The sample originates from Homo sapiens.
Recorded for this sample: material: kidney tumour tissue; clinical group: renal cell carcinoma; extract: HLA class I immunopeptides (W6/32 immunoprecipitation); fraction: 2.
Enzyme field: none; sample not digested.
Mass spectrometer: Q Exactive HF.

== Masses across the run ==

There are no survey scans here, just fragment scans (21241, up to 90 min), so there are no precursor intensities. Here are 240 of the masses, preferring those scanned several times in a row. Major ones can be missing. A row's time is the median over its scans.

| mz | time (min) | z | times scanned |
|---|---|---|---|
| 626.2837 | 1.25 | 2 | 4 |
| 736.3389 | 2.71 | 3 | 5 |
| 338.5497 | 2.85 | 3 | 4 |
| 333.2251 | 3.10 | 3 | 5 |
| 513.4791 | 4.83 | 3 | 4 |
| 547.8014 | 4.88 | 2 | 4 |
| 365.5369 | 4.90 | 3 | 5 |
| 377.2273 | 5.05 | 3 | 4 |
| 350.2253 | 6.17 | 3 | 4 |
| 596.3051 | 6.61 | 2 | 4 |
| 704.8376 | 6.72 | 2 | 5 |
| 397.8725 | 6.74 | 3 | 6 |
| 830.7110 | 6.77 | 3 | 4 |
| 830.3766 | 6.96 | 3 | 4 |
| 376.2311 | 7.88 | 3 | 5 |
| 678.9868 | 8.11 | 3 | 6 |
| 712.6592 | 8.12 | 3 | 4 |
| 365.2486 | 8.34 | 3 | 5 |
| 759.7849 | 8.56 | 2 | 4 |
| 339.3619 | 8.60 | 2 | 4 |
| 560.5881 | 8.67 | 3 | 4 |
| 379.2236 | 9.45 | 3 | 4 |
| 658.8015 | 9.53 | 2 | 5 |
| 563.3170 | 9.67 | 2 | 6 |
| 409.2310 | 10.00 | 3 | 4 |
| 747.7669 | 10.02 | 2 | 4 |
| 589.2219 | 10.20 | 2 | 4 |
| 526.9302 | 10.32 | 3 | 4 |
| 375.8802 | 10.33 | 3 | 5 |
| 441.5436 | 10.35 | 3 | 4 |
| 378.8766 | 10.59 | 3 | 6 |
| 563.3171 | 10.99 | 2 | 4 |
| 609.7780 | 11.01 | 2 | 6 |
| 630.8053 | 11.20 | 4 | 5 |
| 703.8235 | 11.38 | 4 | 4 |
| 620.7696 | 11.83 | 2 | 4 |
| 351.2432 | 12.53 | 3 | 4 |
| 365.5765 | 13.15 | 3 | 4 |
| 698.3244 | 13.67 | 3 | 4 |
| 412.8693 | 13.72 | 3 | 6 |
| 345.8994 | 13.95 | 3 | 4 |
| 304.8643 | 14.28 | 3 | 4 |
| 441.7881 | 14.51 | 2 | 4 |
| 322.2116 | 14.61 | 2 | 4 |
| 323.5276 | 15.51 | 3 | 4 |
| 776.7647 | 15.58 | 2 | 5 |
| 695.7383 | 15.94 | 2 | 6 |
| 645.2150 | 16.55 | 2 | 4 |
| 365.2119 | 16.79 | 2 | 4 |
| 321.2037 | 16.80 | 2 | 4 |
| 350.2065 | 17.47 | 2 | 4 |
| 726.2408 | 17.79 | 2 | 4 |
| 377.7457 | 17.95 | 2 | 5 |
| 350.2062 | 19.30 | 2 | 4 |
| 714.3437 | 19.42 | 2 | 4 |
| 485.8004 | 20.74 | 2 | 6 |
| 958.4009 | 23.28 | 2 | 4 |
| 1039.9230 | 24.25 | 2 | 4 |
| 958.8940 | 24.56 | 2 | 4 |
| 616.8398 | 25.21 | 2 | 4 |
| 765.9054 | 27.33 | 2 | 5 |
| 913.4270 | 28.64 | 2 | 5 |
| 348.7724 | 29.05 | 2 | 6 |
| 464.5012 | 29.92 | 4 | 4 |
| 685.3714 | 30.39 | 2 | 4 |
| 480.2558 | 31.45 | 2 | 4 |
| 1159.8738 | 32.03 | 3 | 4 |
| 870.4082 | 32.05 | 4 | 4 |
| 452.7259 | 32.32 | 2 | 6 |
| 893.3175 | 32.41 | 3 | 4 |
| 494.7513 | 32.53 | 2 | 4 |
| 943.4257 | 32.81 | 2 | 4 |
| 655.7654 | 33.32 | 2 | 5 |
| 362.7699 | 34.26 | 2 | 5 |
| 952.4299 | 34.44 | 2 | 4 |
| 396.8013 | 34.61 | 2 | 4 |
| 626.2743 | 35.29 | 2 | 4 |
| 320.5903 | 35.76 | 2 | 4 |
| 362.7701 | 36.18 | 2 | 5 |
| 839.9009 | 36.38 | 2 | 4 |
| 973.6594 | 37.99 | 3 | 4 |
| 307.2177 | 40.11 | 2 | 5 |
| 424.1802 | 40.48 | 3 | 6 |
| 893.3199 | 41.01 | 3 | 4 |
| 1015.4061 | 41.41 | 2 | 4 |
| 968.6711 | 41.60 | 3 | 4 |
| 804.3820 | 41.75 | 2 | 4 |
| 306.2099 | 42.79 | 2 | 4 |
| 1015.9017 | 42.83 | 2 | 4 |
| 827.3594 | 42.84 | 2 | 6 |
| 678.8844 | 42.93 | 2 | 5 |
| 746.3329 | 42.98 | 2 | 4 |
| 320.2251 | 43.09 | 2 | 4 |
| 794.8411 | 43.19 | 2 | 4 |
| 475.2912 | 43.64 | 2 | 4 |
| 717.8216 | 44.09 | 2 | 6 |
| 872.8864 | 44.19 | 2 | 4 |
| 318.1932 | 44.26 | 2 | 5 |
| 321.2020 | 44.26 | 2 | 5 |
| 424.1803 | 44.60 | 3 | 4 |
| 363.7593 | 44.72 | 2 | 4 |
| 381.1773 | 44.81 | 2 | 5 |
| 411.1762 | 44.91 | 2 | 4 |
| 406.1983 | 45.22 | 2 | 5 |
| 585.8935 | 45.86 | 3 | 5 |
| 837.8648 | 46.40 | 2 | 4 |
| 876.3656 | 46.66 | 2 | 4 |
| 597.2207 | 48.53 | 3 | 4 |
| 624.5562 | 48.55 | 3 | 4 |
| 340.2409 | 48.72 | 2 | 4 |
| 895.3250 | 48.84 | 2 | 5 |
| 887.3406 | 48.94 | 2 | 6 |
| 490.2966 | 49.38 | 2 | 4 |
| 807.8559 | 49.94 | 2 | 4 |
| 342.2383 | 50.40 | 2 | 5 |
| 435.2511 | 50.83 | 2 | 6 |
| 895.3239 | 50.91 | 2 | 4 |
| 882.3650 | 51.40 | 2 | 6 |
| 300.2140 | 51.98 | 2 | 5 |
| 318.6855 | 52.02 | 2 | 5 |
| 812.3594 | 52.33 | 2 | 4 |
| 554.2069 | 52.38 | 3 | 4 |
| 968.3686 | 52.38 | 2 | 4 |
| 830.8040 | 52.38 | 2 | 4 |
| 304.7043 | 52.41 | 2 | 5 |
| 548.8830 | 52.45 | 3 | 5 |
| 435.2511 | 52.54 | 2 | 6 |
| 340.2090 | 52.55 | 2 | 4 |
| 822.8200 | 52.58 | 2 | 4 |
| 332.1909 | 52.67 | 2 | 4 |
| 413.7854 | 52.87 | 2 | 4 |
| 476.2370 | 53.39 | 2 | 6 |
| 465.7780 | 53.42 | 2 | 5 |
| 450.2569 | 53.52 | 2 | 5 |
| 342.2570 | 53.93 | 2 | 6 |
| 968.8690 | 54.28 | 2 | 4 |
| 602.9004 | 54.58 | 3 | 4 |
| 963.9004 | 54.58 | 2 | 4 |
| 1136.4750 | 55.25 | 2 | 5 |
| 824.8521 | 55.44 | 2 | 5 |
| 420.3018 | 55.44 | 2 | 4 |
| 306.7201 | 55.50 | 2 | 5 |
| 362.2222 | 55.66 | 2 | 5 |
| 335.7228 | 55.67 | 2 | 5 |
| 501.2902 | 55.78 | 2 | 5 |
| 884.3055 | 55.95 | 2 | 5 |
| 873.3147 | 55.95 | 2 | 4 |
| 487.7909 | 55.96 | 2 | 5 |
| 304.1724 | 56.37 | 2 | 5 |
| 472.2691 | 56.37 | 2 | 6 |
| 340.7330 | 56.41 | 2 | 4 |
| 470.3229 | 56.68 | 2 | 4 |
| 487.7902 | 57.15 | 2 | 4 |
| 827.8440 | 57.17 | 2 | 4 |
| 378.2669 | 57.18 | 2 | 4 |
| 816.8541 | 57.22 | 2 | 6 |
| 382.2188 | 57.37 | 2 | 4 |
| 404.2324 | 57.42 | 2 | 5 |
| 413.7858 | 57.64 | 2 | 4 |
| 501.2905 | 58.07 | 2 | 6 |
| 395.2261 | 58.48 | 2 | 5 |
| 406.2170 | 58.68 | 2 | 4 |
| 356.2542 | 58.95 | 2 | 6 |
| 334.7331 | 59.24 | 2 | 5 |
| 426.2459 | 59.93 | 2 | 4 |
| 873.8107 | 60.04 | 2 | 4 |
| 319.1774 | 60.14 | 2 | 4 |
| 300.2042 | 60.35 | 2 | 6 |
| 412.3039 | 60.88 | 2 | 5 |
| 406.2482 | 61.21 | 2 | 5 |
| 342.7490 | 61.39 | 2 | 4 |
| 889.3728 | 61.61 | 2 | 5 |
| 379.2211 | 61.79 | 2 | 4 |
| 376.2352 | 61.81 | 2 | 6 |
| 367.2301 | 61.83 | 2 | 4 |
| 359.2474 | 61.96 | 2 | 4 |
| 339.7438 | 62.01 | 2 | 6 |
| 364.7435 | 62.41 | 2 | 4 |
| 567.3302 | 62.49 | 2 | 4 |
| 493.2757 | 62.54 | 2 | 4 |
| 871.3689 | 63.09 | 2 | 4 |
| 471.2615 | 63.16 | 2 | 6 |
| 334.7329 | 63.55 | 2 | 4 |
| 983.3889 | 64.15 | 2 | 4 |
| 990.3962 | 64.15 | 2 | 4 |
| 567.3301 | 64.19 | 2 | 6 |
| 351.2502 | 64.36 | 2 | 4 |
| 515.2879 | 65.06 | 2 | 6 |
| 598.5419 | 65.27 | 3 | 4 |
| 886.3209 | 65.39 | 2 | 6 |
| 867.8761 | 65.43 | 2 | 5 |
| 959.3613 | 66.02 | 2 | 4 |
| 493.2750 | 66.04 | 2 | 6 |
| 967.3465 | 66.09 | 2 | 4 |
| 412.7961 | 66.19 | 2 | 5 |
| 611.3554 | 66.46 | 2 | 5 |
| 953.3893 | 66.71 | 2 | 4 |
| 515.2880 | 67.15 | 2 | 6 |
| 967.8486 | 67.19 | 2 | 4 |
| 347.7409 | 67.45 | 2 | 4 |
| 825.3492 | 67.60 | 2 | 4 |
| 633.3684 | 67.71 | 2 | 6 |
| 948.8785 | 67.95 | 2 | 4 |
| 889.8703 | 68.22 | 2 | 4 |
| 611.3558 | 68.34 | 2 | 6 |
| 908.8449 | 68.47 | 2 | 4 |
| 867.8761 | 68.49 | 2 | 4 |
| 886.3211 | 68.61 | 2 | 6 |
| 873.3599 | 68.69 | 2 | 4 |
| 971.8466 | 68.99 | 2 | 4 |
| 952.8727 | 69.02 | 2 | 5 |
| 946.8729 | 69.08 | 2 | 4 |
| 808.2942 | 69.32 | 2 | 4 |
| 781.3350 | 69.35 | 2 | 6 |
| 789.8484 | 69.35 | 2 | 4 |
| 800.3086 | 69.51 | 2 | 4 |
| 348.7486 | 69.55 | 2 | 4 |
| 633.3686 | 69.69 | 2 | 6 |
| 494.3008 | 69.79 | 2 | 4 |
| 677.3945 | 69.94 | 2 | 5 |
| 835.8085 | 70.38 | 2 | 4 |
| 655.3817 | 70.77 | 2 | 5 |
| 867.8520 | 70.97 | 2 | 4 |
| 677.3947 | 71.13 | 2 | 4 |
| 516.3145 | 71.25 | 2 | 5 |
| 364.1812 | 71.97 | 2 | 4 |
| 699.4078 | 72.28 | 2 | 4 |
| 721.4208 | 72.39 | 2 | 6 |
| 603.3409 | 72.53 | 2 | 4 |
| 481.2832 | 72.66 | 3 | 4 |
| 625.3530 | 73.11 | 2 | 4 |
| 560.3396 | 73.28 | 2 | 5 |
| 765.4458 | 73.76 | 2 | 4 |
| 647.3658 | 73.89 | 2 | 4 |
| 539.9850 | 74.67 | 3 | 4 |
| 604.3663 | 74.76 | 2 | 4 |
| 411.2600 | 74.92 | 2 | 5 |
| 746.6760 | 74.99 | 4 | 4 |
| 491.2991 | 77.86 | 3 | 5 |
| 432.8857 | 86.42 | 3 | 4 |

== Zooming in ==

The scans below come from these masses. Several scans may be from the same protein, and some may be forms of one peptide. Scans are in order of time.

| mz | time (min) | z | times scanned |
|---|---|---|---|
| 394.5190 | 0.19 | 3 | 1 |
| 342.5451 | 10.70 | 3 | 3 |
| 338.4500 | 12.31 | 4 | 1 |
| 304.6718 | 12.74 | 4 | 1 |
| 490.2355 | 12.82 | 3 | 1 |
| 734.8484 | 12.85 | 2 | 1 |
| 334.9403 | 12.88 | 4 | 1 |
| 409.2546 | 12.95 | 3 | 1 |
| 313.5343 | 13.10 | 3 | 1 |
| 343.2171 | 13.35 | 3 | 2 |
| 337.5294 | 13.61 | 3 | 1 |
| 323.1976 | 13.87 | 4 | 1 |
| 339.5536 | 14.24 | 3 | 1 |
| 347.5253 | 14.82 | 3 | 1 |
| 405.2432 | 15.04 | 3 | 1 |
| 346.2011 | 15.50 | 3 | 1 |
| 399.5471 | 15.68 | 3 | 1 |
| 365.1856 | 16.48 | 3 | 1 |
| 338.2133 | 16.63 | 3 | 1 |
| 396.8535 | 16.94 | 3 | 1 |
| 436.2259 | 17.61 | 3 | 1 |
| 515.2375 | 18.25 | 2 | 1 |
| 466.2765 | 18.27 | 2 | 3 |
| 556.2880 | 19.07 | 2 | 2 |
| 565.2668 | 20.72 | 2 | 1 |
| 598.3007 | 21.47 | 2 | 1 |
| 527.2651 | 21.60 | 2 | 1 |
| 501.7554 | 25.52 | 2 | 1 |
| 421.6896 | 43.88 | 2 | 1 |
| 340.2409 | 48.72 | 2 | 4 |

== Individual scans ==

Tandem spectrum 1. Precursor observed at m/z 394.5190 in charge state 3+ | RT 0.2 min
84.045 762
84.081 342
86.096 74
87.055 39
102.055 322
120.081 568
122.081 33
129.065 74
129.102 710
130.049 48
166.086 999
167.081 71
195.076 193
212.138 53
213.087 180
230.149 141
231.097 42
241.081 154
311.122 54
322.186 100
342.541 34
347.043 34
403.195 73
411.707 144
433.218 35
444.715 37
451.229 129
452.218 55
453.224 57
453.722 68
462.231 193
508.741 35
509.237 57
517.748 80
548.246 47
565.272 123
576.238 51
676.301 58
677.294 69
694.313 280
Assignment: EETKENERF
Estimated probability: 0.99
Protein: Complement C3 (C3, Q2UVX4, Bos taurus), a common contaminant
Matched peaks: 84.045 is immonium E-H2O, 84.081 is immonium K-NH3, 87.055 is immonium N, 102.055 is a1+, 120.081 is immonium F, 166.086 is y1+, 212.138 is int(TK-H2O), 230.149 is int(TK), 231.097 is a2+, 241.081 is b2-H2O+, 322.186 is y2+, 403.195 is y6-NH3++, 411.707 is y6++, 433.218 is y3-H2O+, 451.229 is y3+, 453.224 is y7-H2O++, 453.722 is y7-NH3++, 462.231 is y7++, 517.748 is y8-H2O++, 548.246 is y4-NH3+, 565.272 is y4+, 676.301 is y5-H2O+, 694.313 is y5+

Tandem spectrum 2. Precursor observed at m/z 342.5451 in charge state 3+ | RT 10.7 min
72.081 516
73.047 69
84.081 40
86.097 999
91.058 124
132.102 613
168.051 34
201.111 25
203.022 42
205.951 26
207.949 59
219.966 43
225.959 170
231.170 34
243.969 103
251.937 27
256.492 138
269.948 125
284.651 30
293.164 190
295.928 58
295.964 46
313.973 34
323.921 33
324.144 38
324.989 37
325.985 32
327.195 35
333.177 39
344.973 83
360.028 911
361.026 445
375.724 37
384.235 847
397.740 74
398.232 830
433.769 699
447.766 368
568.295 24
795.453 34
Assignment: GRSRQPLVL
Estimated probability: 0.90
Protein: PAK4-inhibitor INKA1 (INKA1, Q96EL1)
Matched peaks: 72.081 is immonium V, 86.097 is immonium L/I, 132.102 is y1+, 231.170 is y2+, 284.651 is b5-NH3++, 293.164 is b5++, 333.177 is b6-NH3++, 398.232 is b7++, 447.766 is b8++, 568.295 is b5-NH3+, 795.453 is b7+

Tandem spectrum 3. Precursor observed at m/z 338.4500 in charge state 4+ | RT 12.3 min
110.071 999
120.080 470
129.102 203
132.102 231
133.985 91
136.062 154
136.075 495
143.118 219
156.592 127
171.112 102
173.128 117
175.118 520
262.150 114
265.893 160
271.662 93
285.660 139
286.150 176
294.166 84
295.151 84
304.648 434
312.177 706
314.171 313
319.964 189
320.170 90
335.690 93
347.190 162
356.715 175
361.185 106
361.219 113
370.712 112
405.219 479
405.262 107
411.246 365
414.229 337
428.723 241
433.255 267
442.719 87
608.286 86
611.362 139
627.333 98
Assignment: RYLHGLSIVHR
Estimated probability: 0.99
Protein: Serine/threonine-protein kinase DCLK2 (DCLK2, Q8N568)
Matched peaks: 110.071 is immonium H, 136.075 is immonium Y, 143.118 is int(GL-CO), 156.592 is y2++, 171.112 is int(GL), 175.118 is y1+, 285.660 is b4++, 294.166 is y2-H2O+, 295.151 is y2-NH3+, 312.177 is y2+, 314.171 is b5++, 320.170 is b2+, 370.712 is b6++, 405.219 is b7-H2O++, 405.262 is a3+, 411.246 is y3+, 414.229 is b7++, 433.255 is b3+, 611.362 is y5+, 627.333 is b5+

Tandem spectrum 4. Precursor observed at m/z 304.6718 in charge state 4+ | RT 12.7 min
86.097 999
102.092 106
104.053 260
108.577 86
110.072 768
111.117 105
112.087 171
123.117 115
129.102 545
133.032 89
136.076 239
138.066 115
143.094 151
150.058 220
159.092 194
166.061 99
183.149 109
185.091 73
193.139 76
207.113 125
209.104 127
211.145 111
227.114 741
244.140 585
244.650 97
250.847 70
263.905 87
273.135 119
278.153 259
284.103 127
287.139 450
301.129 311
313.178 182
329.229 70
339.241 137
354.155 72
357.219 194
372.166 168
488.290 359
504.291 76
Assignment: SRLAYHPLKM
Estimated probability: 0.99
Protein: Protein Niban 2 (NIBAN2, Q96TA1)
Matched peaks: 86.097 is immonium L/I, 104.053 is immonium M, 110.072 is immonium H, 112.087 is immonium R-NH3, 136.076 is immonium Y, 150.058 is y1+, 183.149 is int(PL-CO), 211.145 is int(PL), 227.114 is b2-NH3+, 244.140 is b2+, 244.650 is y4++, 273.135 is int(YH-CO), 278.153 is y2+, 301.129 is int(YH), 313.178 is y5++, 329.229 is a3+, 339.241 is int(PLK), 372.166 is int(AYH), 488.290 is y4+, 504.291 is int(RLAY)

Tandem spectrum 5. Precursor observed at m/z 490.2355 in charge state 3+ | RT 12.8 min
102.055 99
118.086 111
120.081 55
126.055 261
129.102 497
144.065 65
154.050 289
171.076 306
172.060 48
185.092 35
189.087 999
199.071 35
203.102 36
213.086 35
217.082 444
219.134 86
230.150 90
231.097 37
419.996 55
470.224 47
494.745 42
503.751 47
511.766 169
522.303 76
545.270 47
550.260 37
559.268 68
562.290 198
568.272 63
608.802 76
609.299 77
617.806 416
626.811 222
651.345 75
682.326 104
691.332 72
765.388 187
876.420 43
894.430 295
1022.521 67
Assignment: SEETKENERFTV
Estimated probability: 0.99
Protein: Complement C3 (C3, Q2UVX4, Bos taurus), a common contaminant
Matched peaks: 102.055 is immonium E, 118.086 is y1+, 120.081 is immonium F, 189.087 is a2+, 199.071 is b2-H2O+, 203.102 is int(ET-CO), 213.086 is int(ET-H2O), 217.082 is b2+, 219.134 is y2+, 230.150 is int(TK), 231.097 is int(ET), 511.766 is y8++, 522.303 is y4+, 562.290 is y9++, 617.806 is y10-H2O++, 626.811 is y10++, 651.345 is y5+, 682.326 is y11-H2O++, 691.332 is y11++, 765.388 is y6+, 876.420 is y7-H2O+, 894.430 is y7+, 1022.521 is y8+

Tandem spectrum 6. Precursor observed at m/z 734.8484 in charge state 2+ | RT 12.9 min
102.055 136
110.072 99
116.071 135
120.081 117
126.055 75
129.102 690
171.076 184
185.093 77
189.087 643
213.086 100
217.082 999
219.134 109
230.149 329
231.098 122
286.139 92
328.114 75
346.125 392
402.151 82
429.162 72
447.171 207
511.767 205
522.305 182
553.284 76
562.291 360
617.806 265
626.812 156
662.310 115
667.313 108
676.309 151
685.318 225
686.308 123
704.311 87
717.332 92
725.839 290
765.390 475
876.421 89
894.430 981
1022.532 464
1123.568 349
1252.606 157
The same neutral mass as scan 5, in a different charge state and at about the same time. Recurring here: that scan's y2+, y4+, y6+, y7+, y8+, y8++, y9++ and y10++.
Assignment: SEETKENERFTV
Estimated probability: 0.99
Protein: Complement C3 (C3, Q2UVX4, Bos taurus), a common contaminant
Matched peaks: 102.055 is immonium E, 120.081 is immonium F, 189.087 is a2+, 213.086 is int(ET-H2O), 217.082 is b2+, 219.134 is y2+, 230.149 is int(TK), 231.098 is int(ET), 328.114 is b3-H2O+, 346.125 is b3+, 429.162 is b4-H2O+, 447.171 is b4+, 511.767 is y8++, 522.305 is y4+, 553.284 is y9-H2O++, 562.291 is y9++, 617.806 is y10-H2O++, 626.812 is y10++, 676.309 is b11++, 704.311 is b6+, 725.839 is prec-H2O++, 765.390 is y6+, 876.421 is y7-H2O+, 894.430 is y7+, 1022.532 is y8+, 1123.568 is y9+, 1252.606 is y10+

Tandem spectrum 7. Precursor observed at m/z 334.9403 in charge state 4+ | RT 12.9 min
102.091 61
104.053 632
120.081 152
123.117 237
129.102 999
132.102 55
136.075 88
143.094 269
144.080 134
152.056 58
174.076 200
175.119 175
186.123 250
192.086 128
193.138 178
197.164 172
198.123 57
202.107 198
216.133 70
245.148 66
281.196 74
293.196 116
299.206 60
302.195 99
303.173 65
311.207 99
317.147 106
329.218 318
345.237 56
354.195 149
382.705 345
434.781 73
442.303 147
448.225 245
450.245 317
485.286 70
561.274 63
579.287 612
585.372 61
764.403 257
Assignment: KSLLMGKEFQR
Estimated probability: 0.99
Protein: COP9 signalosome complex subunit 1 (GPS1, Q13098)
Matched peaks: 104.053 is immonium M, 120.081 is immonium F, 175.119 is y1+, 186.123 is int(GK), 198.123 is b2-H2O+, 216.133 is b2+, 311.207 is b3-H2O+, 329.218 is b3+, 354.195 is y5++, 382.705 is y6++, 442.303 is b4+, 448.225 is y7++, 450.245 is y3+, 561.274 is y4-H2O+, 579.287 is y4+, 764.403 is y6+

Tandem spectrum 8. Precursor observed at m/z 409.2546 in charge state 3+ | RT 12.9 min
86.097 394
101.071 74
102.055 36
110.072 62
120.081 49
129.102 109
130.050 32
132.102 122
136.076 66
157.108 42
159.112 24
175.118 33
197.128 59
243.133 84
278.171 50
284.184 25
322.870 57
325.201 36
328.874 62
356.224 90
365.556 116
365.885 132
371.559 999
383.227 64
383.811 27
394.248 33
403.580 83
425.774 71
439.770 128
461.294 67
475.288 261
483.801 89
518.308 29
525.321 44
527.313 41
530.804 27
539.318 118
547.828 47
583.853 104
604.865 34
Assignment: RRLEARIAQL
Estimated probability: 0.90
Protein: Myosin-9 (MYH9, P35579) (or a close relative)
Matched peaks: 86.097 is immonium L/I, 101.071 is immonium Q, 102.055 is immonium E, 132.102 is y1+, 157.108 is b2++, 243.133 is y2-NH3+, 278.171 is b4++, 383.227 is b6-NH3++, 403.580 is prec-NH3+++, 439.770 is b7-NH3++, 475.288 is b8-NH3++, 483.801 is b8++, 539.318 is b9-NH3++, 547.828 is b9++

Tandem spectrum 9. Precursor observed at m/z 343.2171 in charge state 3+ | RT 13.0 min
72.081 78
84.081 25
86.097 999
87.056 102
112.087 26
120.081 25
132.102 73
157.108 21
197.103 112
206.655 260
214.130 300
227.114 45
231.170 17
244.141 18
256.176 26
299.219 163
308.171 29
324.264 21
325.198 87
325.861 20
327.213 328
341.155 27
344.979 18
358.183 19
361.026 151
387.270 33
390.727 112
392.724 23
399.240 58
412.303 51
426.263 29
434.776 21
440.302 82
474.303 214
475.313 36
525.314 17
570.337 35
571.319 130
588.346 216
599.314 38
Assignment: GRIINSRVL
Estimated probability: 0.99
Protein: ELAV-like protein 1 (ELAVL1, Q15717)
Matched peaks: 72.081 is immonium V, 86.097 is immonium L/I, 87.056 is immonium N, 112.087 is immonium R-NH3, 132.102 is y1+, 197.103 is b2-NH3+, 214.130 is b2+, 231.170 is y2+, 244.141 is int(SR), 256.176 is int(RV), 299.219 is a3+, 327.213 is b3+, 358.183 is int(NSR), 387.270 is y3+, 390.727 is b7-NH3++, 399.240 is b7++, 412.303 is a4+, 440.302 is b4+, 474.303 is y4+, 570.337 is y5-H2O+, 571.319 is y5-NH3+, 588.346 is y5+

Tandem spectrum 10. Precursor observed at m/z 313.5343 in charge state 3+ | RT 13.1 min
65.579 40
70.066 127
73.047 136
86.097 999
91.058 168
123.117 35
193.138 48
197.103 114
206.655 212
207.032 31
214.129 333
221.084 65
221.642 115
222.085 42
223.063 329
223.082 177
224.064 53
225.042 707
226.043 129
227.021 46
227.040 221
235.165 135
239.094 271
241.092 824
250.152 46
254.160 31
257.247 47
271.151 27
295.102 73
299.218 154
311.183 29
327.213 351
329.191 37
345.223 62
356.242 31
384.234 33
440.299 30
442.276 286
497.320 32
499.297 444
Assignment: GRILGPRGL
Estimated probability: 0.99
Protein: KH domain-containing RNA-binding protein QKI (QKI, Q96PU8)
Matched peaks: 70.066 is immonium P, 86.097 is immonium L/I, 197.103 is b2-NH3+, 214.129 is b2+, 221.642 is y4++, 250.152 is y5++, 254.160 is int(PR), 299.218 is a3+, 311.183 is int(GPR), 327.213 is b3+, 345.223 is y3+, 440.299 is b4+, 442.276 is y4+, 497.320 is b5+, 499.297 is y5+

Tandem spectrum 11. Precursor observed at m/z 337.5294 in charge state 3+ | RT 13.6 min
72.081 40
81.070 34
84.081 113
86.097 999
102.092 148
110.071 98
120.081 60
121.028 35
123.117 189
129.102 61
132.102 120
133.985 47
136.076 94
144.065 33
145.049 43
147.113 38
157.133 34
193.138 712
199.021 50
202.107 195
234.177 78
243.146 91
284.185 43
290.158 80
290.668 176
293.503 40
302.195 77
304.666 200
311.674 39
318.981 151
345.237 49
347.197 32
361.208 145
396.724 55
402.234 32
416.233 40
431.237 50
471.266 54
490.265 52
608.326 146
Assignment: SRNLHLASL
Estimated probability: 0.98
Protein: Integrin alpha-10 (ITGA10, O75578)
Matched peaks: 86.097 is immonium L/I, 110.071 is immonium H, 132.102 is y1+, 304.666 is b5++, 361.208 is b6++, 396.724 is b7++, 431.237 is b8-H2O++, 471.266 is b4+, 608.326 is b5+

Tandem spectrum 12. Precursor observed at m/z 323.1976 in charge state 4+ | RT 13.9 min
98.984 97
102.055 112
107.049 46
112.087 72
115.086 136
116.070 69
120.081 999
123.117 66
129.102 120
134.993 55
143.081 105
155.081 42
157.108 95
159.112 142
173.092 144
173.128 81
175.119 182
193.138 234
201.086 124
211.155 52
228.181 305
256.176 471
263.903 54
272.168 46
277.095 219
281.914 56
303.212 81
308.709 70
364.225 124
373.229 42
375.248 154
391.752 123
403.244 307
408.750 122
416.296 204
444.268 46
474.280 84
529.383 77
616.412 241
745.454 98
Assignment: RVFAAESIIKR
Estimated probability: 0.99
Protein: Chromobox protein homolog 6 (CBX6, O95503)
Matched peaks: 102.055 is immonium E, 112.087 is immonium R-NH3, 115.086 is int(AA-CO), 120.081 is b2-NH3++, 143.081 is int(AA), 157.108 is y1-H2O+, 173.092 is int(AE-CO), 175.119 is y1+, 201.086 is int(AE), 228.181 is a2+, 256.176 is b2+, 303.212 is y2+, 308.709 is y5++, 364.225 is y6-H2O++, 373.229 is y6++, 375.248 is a3+, 403.244 is b3+, 408.750 is y7++, 416.296 is y3+, 444.268 is y8++, 474.280 is b4+, 529.383 is y4+, 616.412 is y5+, 745.454 is y6+

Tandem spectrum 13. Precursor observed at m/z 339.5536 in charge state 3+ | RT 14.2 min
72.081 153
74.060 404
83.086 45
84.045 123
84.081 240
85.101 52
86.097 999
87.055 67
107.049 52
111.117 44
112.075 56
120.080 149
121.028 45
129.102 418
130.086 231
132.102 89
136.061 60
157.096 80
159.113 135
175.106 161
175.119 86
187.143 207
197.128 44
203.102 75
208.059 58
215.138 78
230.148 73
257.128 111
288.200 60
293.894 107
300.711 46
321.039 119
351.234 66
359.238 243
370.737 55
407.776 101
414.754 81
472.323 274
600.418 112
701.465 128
Assignment: TTLTKIALR
Estimated probability: 0.99
Protein: Coatomer subunit beta (COPB1, P53618)
Matched peaks: 74.060 is a1+, 84.081 is immonium K-NH3, 86.097 is immonium L/I, 175.106 is a2+, 175.119 is y1+, 187.143 is int(TL-CO), 197.128 is int(TL-H2O), 203.102 is b2+, 215.138 is int(TL), 230.148 is int(TK), 288.200 is y2+, 300.711 is y5++, 351.234 is y6++, 359.238 is y3+, 407.776 is y7++, 472.323 is y4+, 600.418 is y5+, 701.465 is y6+

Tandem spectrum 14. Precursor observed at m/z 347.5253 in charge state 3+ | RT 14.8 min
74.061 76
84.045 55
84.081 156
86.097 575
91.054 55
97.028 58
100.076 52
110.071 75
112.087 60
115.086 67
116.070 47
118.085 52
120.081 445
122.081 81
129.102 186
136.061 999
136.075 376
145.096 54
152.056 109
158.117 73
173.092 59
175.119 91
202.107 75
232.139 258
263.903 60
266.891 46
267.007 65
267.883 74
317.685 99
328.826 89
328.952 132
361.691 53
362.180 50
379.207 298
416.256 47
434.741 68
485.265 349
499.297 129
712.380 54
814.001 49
Assignment: ATRLGYFGR
Estimated probability: 0.99
Protein: RalBP1-associated Eps domain-containing protein 1 (REPS1, Q96D71)
Matched peaks: 74.061 is immonium T, 86.097 is immonium L/I, 112.087 is immonium R-NH3, 120.081 is immonium F, 136.075 is immonium Y, 145.096 is a2+, 173.092 is b2+, 175.119 is y1+, 232.139 is y2+, 362.180 is y3-NH3+, 379.207 is y3+, 434.741 is y7++, 485.265 is y8++, 499.297 is b5+, 712.380 is y6+

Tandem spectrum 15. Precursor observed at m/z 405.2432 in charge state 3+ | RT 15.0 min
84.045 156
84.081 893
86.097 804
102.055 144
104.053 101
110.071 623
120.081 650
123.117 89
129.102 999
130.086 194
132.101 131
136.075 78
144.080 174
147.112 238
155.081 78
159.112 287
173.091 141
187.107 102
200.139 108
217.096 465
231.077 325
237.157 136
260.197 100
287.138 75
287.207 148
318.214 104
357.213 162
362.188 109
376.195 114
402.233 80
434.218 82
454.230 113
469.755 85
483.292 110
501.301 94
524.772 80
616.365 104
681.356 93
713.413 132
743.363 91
Assignment: SVKSVPENLLK
Estimated probability: 0.99
Protein: Aminoacyl tRNA synthase complex-interacting multifunctional protein 2 (AIMP2, Q13155)
Matched peaks: 84.045 is immonium E-H2O, 84.081 is immonium K-NH3, 86.097 is immonium L/I, 102.055 is immonium E, 129.102 is y1-H2O+, 130.086 is y1-NH3+, 147.112 is y1+, 159.112 is a2+, 187.107 is b2+, 260.197 is y2+, 287.207 is a3+, 357.213 is y6++, 402.233 is b4+, 454.230 is int(PENL), 483.292 is b5-H2O+, 501.301 is b5+, 616.365 is y5+, 713.413 is y6+

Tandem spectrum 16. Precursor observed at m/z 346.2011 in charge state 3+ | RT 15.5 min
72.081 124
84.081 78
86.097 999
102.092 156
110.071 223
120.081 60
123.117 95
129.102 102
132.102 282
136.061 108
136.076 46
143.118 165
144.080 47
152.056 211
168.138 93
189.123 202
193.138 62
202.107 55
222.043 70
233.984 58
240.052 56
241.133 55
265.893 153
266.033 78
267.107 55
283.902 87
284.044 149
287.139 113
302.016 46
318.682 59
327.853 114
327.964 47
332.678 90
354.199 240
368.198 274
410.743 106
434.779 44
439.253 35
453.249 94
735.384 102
Assignment: HELRQAIGL
Estimated probability: 0.99
Protein: Grancalcin (GCA, P28676)
Matched peaks: 86.097 is immonium L/I, 110.071 is immonium H, 132.102 is y1+, 189.123 is y2+, 267.107 is b2+, 332.678 is b5++, 368.198 is b6++, 453.249 is b8++, 735.384 is b6+

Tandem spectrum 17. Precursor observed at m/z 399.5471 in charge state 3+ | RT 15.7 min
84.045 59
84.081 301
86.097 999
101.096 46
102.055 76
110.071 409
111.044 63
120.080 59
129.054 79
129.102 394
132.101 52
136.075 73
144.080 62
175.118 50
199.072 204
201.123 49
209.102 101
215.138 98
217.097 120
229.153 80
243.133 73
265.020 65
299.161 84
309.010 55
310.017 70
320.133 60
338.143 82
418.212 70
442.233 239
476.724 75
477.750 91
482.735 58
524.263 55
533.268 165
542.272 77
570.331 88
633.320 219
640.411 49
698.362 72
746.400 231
Assignment: LEAHLTRDEL
Estimated probability: 0.99
Protein: Nuclear factor erythroid 2-related factor 2 (NFE2L2, Q16236)
Matched peaks: 84.045 is immonium E-H2O, 86.097 is immonium L/I, 102.055 is immonium E, 110.071 is immonium H, 132.101 is y1+, 209.102 is int(AH), 215.138 is a2+, 243.133 is b2+, 320.133 is int(EAH-H2O), 338.143 is int(EAH), 442.233 is y7++, 477.750 is y8++, 524.263 is b9-H2O++, 533.268 is b9++, 542.272 is y9++, 633.320 is y5+, 746.400 is y6+

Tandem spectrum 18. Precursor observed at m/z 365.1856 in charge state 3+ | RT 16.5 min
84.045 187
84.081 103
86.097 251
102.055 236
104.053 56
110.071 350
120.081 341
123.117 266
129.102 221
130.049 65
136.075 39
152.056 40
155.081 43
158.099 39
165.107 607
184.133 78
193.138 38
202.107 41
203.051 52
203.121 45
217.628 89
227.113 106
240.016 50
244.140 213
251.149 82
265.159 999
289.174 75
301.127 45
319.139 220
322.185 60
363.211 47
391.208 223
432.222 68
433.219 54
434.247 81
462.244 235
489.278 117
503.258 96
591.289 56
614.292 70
Assignment: SRFAEALHY
Estimated probability: 0.99
Protein: Protein O-mannosyl-transferase TMTC2 (TMTC2, Q8N394)
Matched peaks: 84.045 is immonium E-H2O, 86.097 is immonium L/I, 102.055 is immonium E, 110.071 is immonium H, 120.081 is immonium F, 136.075 is immonium Y, 227.113 is b2-NH3+, 244.140 is b2+, 301.127 is y2-H2O+, 319.139 is y2+, 322.185 is int(ALH), 363.211 is a3+, 391.208 is b3+, 432.222 is y3+, 434.247 is a4+, 462.244 is b4+, 503.258 is y4+, 591.289 is b5+, 614.292 is y5-H2O+

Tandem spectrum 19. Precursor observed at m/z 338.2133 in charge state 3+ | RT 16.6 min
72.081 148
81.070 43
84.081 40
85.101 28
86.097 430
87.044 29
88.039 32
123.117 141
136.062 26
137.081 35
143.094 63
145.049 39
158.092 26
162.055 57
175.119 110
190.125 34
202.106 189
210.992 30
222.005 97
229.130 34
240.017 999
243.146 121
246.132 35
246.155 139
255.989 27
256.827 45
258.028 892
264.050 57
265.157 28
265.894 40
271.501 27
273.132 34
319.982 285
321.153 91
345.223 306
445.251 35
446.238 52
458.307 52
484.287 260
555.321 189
Assignment: RVLDALVAR
Estimated probability: 0.99
Protein: Trafficking protein particle complex subunit 5 (TRAPPC5, Q8IUR0)
Matched peaks: 72.081 is immonium V, 86.097 is immonium L/I, 88.039 is immonium D, 158.092 is y1-NH3+, 175.119 is y1+, 229.130 is y2-NH3+, 246.155 is y2+, 345.223 is y3+, 458.307 is y4+, 484.287 is b4+, 555.321 is b5+

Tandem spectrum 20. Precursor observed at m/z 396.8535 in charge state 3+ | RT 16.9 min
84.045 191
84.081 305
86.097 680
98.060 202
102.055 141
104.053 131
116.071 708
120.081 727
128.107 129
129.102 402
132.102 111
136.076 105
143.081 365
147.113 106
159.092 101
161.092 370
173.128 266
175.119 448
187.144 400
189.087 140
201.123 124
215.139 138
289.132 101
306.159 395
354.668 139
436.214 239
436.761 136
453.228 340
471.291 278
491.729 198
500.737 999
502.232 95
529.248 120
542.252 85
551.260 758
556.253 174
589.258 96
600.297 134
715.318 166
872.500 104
Assignment: STERDFFMR
Estimated probability: 0.99
Protein: Endothelial PAS domain-containing protein 1 (EPAS1, Q99814)
Matched peaks: 84.045 is immonium E-H2O, 102.055 is immonium E, 104.053 is immonium M, 120.081 is immonium F, 161.092 is a2+, 175.119 is y1+, 189.087 is b2+, 289.132 is y2-NH3+, 306.159 is y2+, 436.214 is y6++, 453.228 is y3+, 491.729 is y7-H2O++, 500.737 is y7++, 542.252 is y8-H2O++, 551.260 is y8++, 589.258 is b5+, 600.297 is y4+, 715.318 is y5+

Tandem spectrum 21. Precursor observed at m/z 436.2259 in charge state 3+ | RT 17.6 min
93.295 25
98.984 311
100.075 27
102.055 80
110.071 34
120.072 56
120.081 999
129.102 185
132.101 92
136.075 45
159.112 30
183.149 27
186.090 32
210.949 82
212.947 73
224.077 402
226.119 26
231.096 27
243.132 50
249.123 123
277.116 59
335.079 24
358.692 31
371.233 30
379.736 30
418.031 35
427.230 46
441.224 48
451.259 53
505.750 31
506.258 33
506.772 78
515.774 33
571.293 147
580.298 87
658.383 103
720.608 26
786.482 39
Assignment: FEEDKQRIEL
Estimated probability: 0.99
Protein: Ribosomal RNA-processing protein 7 homolog A (RRP7A, Q9Y3A4) (or a close relative)
Matched peaks: 102.055 is immonium E, 120.081 is immonium F, 132.101 is y1+, 243.132 is y2-H2O+, 249.123 is a2+, 277.116 is b2+, 451.259 is y7++, 506.772 is y8-H2O++, 515.774 is y8++, 571.293 is y9-H2O++, 580.298 is y9++, 658.383 is y5+, 786.482 is y6+

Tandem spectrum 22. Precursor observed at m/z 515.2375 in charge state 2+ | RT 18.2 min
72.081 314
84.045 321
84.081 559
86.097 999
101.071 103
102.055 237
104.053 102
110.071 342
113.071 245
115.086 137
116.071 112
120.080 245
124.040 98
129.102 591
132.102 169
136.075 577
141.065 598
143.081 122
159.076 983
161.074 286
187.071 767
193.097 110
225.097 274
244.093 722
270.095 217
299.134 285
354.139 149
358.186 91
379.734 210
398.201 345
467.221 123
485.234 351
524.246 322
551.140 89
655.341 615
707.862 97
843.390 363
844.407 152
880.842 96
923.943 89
Assignment: GEGMGISHEL
Estimated probability: 0.99
Protein: Interferon-induced GTP-binding protein Mx1 (MX1, P20591)
Matched peaks: 84.045 is immonium E-H2O, 86.097 is immonium L/I, 102.055 is immonium E, 104.053 is immonium M, 110.071 is immonium H, 132.102 is y1+, 159.076 is a2+, 187.071 is b2+, 225.097 is int(SH), 244.093 is b3+, 354.139 is int(SHE), 398.201 is y3+, 467.221 is y4-H2O+, 485.234 is y4+, 655.341 is y6+

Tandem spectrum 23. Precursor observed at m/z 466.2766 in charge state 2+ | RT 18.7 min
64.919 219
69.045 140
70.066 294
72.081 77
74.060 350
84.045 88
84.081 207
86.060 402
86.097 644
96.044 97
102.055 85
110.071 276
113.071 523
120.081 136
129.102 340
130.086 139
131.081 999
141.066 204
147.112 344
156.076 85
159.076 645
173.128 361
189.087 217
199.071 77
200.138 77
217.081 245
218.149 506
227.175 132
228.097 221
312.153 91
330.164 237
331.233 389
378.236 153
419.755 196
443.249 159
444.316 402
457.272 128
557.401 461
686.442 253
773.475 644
Assignment: GTSELLLAK
Estimated probability: 0.99
Protein: Arf-GAP with SH3 domain, ANK repeat and PH domain-containing protein 1 (ASAP1, Q9ULH1) (or a close relative)
Matched peaks: 74.060 is immonium T, 84.045 is immonium E-H2O, 84.081 is immonium K-NH3, 86.097 is immonium L/I, 102.055 is immonium E, 129.102 is y1-H2O+, 130.086 is y1-NH3+, 131.081 is a2+, 141.066 is b2-H2O+, 147.112 is y1+, 159.076 is b2+, 189.087 is int(TS), 199.071 is int(SE-H2O), 200.138 is y2-H2O+, 217.081 is int(SE), 218.149 is y2+, 227.175 is int(LL), 228.097 is b3-H2O+, 312.153 is int(SEL-H2O), 330.164 is int(SEL), 331.233 is y3+, 378.236 is y7-H2O++, 443.249 is int(SELL), 444.316 is y4+, 457.272 is prec-H2O++, 557.401 is y5+, 686.442 is y6+, 773.475 is y7+

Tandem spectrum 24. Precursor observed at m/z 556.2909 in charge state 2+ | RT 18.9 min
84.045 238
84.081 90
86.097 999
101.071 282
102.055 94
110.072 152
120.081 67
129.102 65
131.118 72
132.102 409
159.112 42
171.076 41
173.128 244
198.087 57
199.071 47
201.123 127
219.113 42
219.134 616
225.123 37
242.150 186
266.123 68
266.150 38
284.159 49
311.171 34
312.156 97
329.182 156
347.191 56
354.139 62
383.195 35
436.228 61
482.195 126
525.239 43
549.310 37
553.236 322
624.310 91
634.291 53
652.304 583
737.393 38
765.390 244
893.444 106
Assignment: SEHQAVLQSL
Estimated probability: 0.99
Protein: Kinesin light chain 4 (KLC4, Q9NSK0)
Matched peaks: 84.045 is immonium E-H2O, 86.097 is immonium L/I, 101.071 is immonium Q, 102.055 is immonium E, 110.072 is immonium H, 132.102 is y1+, 199.071 is b2-H2O+, 201.123 is y2-H2O+, 219.134 is y2+, 242.150 is int(LQ), 266.123 is int(HQ), 329.182 is y3-H2O+, 347.191 is y3+, 354.139 is b3+, 383.195 is b7++, 436.228 is int(HQAV), 482.195 is b4+, 525.239 is a5+, 553.236 is b5+, 624.310 is a6+, 634.291 is b6-H2O+, 652.304 is b6+, 737.393 is a7+, 765.390 is b7+, 893.444 is b8+

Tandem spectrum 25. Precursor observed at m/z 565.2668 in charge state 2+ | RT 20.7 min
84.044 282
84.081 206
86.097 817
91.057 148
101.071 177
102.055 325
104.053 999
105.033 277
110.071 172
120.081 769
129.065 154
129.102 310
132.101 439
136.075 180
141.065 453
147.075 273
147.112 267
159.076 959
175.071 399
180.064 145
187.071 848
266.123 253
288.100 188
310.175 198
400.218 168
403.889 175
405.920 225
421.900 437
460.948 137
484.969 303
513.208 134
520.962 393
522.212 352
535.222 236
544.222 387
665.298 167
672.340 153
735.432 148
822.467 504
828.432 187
Assignment: GEDGVQHQFL
Estimated probability: 0.90
Protein: von Willebrand factor (VWF, P04275)
Matched peaks: 84.044 is immonium E-H2O, 86.097 is immonium L/I, 101.071 is immonium Q, 102.055 is immonium E, 110.071 is immonium H, 120.081 is immonium F, 132.101 is y1+, 159.076 is a2+, 187.071 is b2+, 672.340 is y5+, 828.432 is y7+

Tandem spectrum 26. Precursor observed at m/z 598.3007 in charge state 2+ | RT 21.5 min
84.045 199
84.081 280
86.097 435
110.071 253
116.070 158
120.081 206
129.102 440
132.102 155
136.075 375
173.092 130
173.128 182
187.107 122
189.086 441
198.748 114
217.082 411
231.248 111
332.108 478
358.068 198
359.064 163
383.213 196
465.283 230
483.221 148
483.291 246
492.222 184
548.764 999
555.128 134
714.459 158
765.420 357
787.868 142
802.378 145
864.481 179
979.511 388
Assignment: SEDVSQRVYL
Estimated probability: 0.99
Protein: MAP kinase-activating death domain protein (MADD, Q8WXG6)
Matched peaks: 84.045 is immonium E-H2O, 86.097 is immonium L/I, 132.102 is y1+, 136.075 is immonium Y, 187.107 is int(VS), 189.086 is a2+, 217.082 is b2+, 332.108 is b3+, 383.213 is y6++, 765.420 is y6+, 802.378 is b7+, 864.481 is y7+, 979.511 is y8+

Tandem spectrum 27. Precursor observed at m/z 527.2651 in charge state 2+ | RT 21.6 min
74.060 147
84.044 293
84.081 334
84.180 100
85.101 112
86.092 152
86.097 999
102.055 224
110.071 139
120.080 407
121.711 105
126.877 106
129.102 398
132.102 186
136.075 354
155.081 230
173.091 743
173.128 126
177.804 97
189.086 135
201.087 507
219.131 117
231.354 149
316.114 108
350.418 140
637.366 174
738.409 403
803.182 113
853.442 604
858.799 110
Assignment: AEDTYRVSL
Estimated probability: 0.99
Protein: Protein TANC1 (TANC1, Q9C0D5)
Matched peaks: 74.060 is immonium T, 84.044 is immonium E-H2O, 86.097 is immonium L/I, 102.055 is immonium E, 132.102 is y1+, 136.075 is immonium Y, 173.091 is a2+, 201.087 is b2+, 219.131 is y2+, 316.114 is b3+, 637.366 is y5+, 738.409 is y6+, 853.442 is y7+

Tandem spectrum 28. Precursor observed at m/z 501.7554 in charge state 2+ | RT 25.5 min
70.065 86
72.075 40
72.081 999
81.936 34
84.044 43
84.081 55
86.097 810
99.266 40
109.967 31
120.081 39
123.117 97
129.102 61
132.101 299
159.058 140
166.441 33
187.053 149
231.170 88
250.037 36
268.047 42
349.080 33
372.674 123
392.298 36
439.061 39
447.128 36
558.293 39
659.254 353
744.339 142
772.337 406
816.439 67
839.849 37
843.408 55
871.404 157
Assignment: no confident match

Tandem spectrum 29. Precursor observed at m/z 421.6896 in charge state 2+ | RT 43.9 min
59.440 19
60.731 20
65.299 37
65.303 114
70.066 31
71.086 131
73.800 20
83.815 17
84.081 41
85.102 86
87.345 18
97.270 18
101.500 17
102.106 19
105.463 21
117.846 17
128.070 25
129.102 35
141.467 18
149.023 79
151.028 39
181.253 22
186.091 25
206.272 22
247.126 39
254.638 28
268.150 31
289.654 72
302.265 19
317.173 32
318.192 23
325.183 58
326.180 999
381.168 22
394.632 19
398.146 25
Assignment: none found

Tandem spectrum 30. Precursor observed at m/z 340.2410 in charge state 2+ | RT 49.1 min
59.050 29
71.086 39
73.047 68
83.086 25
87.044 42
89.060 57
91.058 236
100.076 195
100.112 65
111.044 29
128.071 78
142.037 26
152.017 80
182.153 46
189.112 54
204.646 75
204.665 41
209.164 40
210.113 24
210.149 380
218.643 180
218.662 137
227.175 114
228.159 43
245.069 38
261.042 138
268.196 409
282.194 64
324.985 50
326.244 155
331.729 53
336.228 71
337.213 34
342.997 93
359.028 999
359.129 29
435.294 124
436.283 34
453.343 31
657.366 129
Assignment: no reliable match

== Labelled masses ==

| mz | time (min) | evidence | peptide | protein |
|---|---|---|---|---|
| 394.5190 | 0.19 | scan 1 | EETKENERF | C3 of Bos taurus, a contaminant |
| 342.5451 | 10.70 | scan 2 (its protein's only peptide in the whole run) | GRSRQPLVL | INKA1 (rests on one peptide) |
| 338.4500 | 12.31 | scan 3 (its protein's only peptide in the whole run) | RYLHGLSIVHR | DCLK2 (rests on one peptide) |
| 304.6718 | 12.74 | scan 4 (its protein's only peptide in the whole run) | SRLAYHPLKM | NIBAN2 (rests on one peptide) |
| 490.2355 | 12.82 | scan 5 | SEETKENERFTV | C3 of Bos taurus, a contaminant |
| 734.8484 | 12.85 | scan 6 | SEETKENERFTV | C3 of Bos taurus, a contaminant |
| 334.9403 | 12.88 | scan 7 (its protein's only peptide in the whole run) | KSLLMGKEFQR | GPS1 (rests on one peptide) |
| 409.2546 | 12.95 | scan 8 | RRLEARIAQL | MYH9 (or a close relative) |
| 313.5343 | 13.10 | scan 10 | GRILGPRGL | QKI |
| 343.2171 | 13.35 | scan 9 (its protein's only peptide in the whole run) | GRIINSRVL | ELAVL1 (rests on one peptide) |
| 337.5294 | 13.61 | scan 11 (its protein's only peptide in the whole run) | SRNLHLASL | ITGA10 (rests on one peptide) |
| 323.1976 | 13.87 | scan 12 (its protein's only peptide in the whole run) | RVFAAESIIKR | CBX6 (rests on one peptide) |
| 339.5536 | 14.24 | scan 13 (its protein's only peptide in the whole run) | TTLTKIALR | COPB1 (rests on one peptide) |
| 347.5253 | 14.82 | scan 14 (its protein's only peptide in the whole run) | ATRLGYFGR | REPS1 (rests on one peptide) |
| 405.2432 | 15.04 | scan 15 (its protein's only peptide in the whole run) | SVKSVPENLLK | AIMP2 (rests on one peptide) |
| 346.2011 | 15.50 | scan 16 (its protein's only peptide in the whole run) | HELRQAIGL | GCA (rests on one peptide) |
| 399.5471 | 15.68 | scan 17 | LEAHLTRDEL | NFE2L2 |
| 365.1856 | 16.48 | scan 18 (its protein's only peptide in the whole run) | SRFAEALHY | TMTC2 (rests on one peptide) |
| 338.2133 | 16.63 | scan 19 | RVLDALVAR | TRAPPC5 |
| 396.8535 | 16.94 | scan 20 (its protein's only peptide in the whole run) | STERDFFMR | EPAS1 (rests on one peptide) |
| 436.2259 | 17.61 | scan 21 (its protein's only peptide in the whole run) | FEEDKQRIEL | RRP7A (or a close relative) (rests on one peptide) |
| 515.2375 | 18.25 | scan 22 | GEGMGISHEL | MX1 |
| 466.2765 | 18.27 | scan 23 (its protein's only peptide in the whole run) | GTSELLLAK | ASAP1 (or a close relative) (rests on one peptide) |
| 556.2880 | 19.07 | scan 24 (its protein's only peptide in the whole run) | SEHQAVLQSL | KLC4 (rests on one peptide) |
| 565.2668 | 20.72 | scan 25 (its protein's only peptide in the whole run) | GEDGVQHQFL | VWF (rests on one peptide) |
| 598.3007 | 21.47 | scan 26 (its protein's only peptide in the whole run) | SEDVSQRVYL | MADD (rests on one peptide) |
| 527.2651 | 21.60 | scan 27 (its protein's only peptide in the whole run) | AEDTYRVSL | TANC1 (rests on one peptide) |
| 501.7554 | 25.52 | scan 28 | unassigned | - |
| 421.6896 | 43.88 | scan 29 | unassigned | - |
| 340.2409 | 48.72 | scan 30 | unassigned | - |

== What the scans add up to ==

- Scans 1, 5 and 6: 2 peptides of Complement C3 (C3, Q2UVX4, Bos taurus), a common contaminant. These scans cover residues 1320-1331 of its 1661 residues.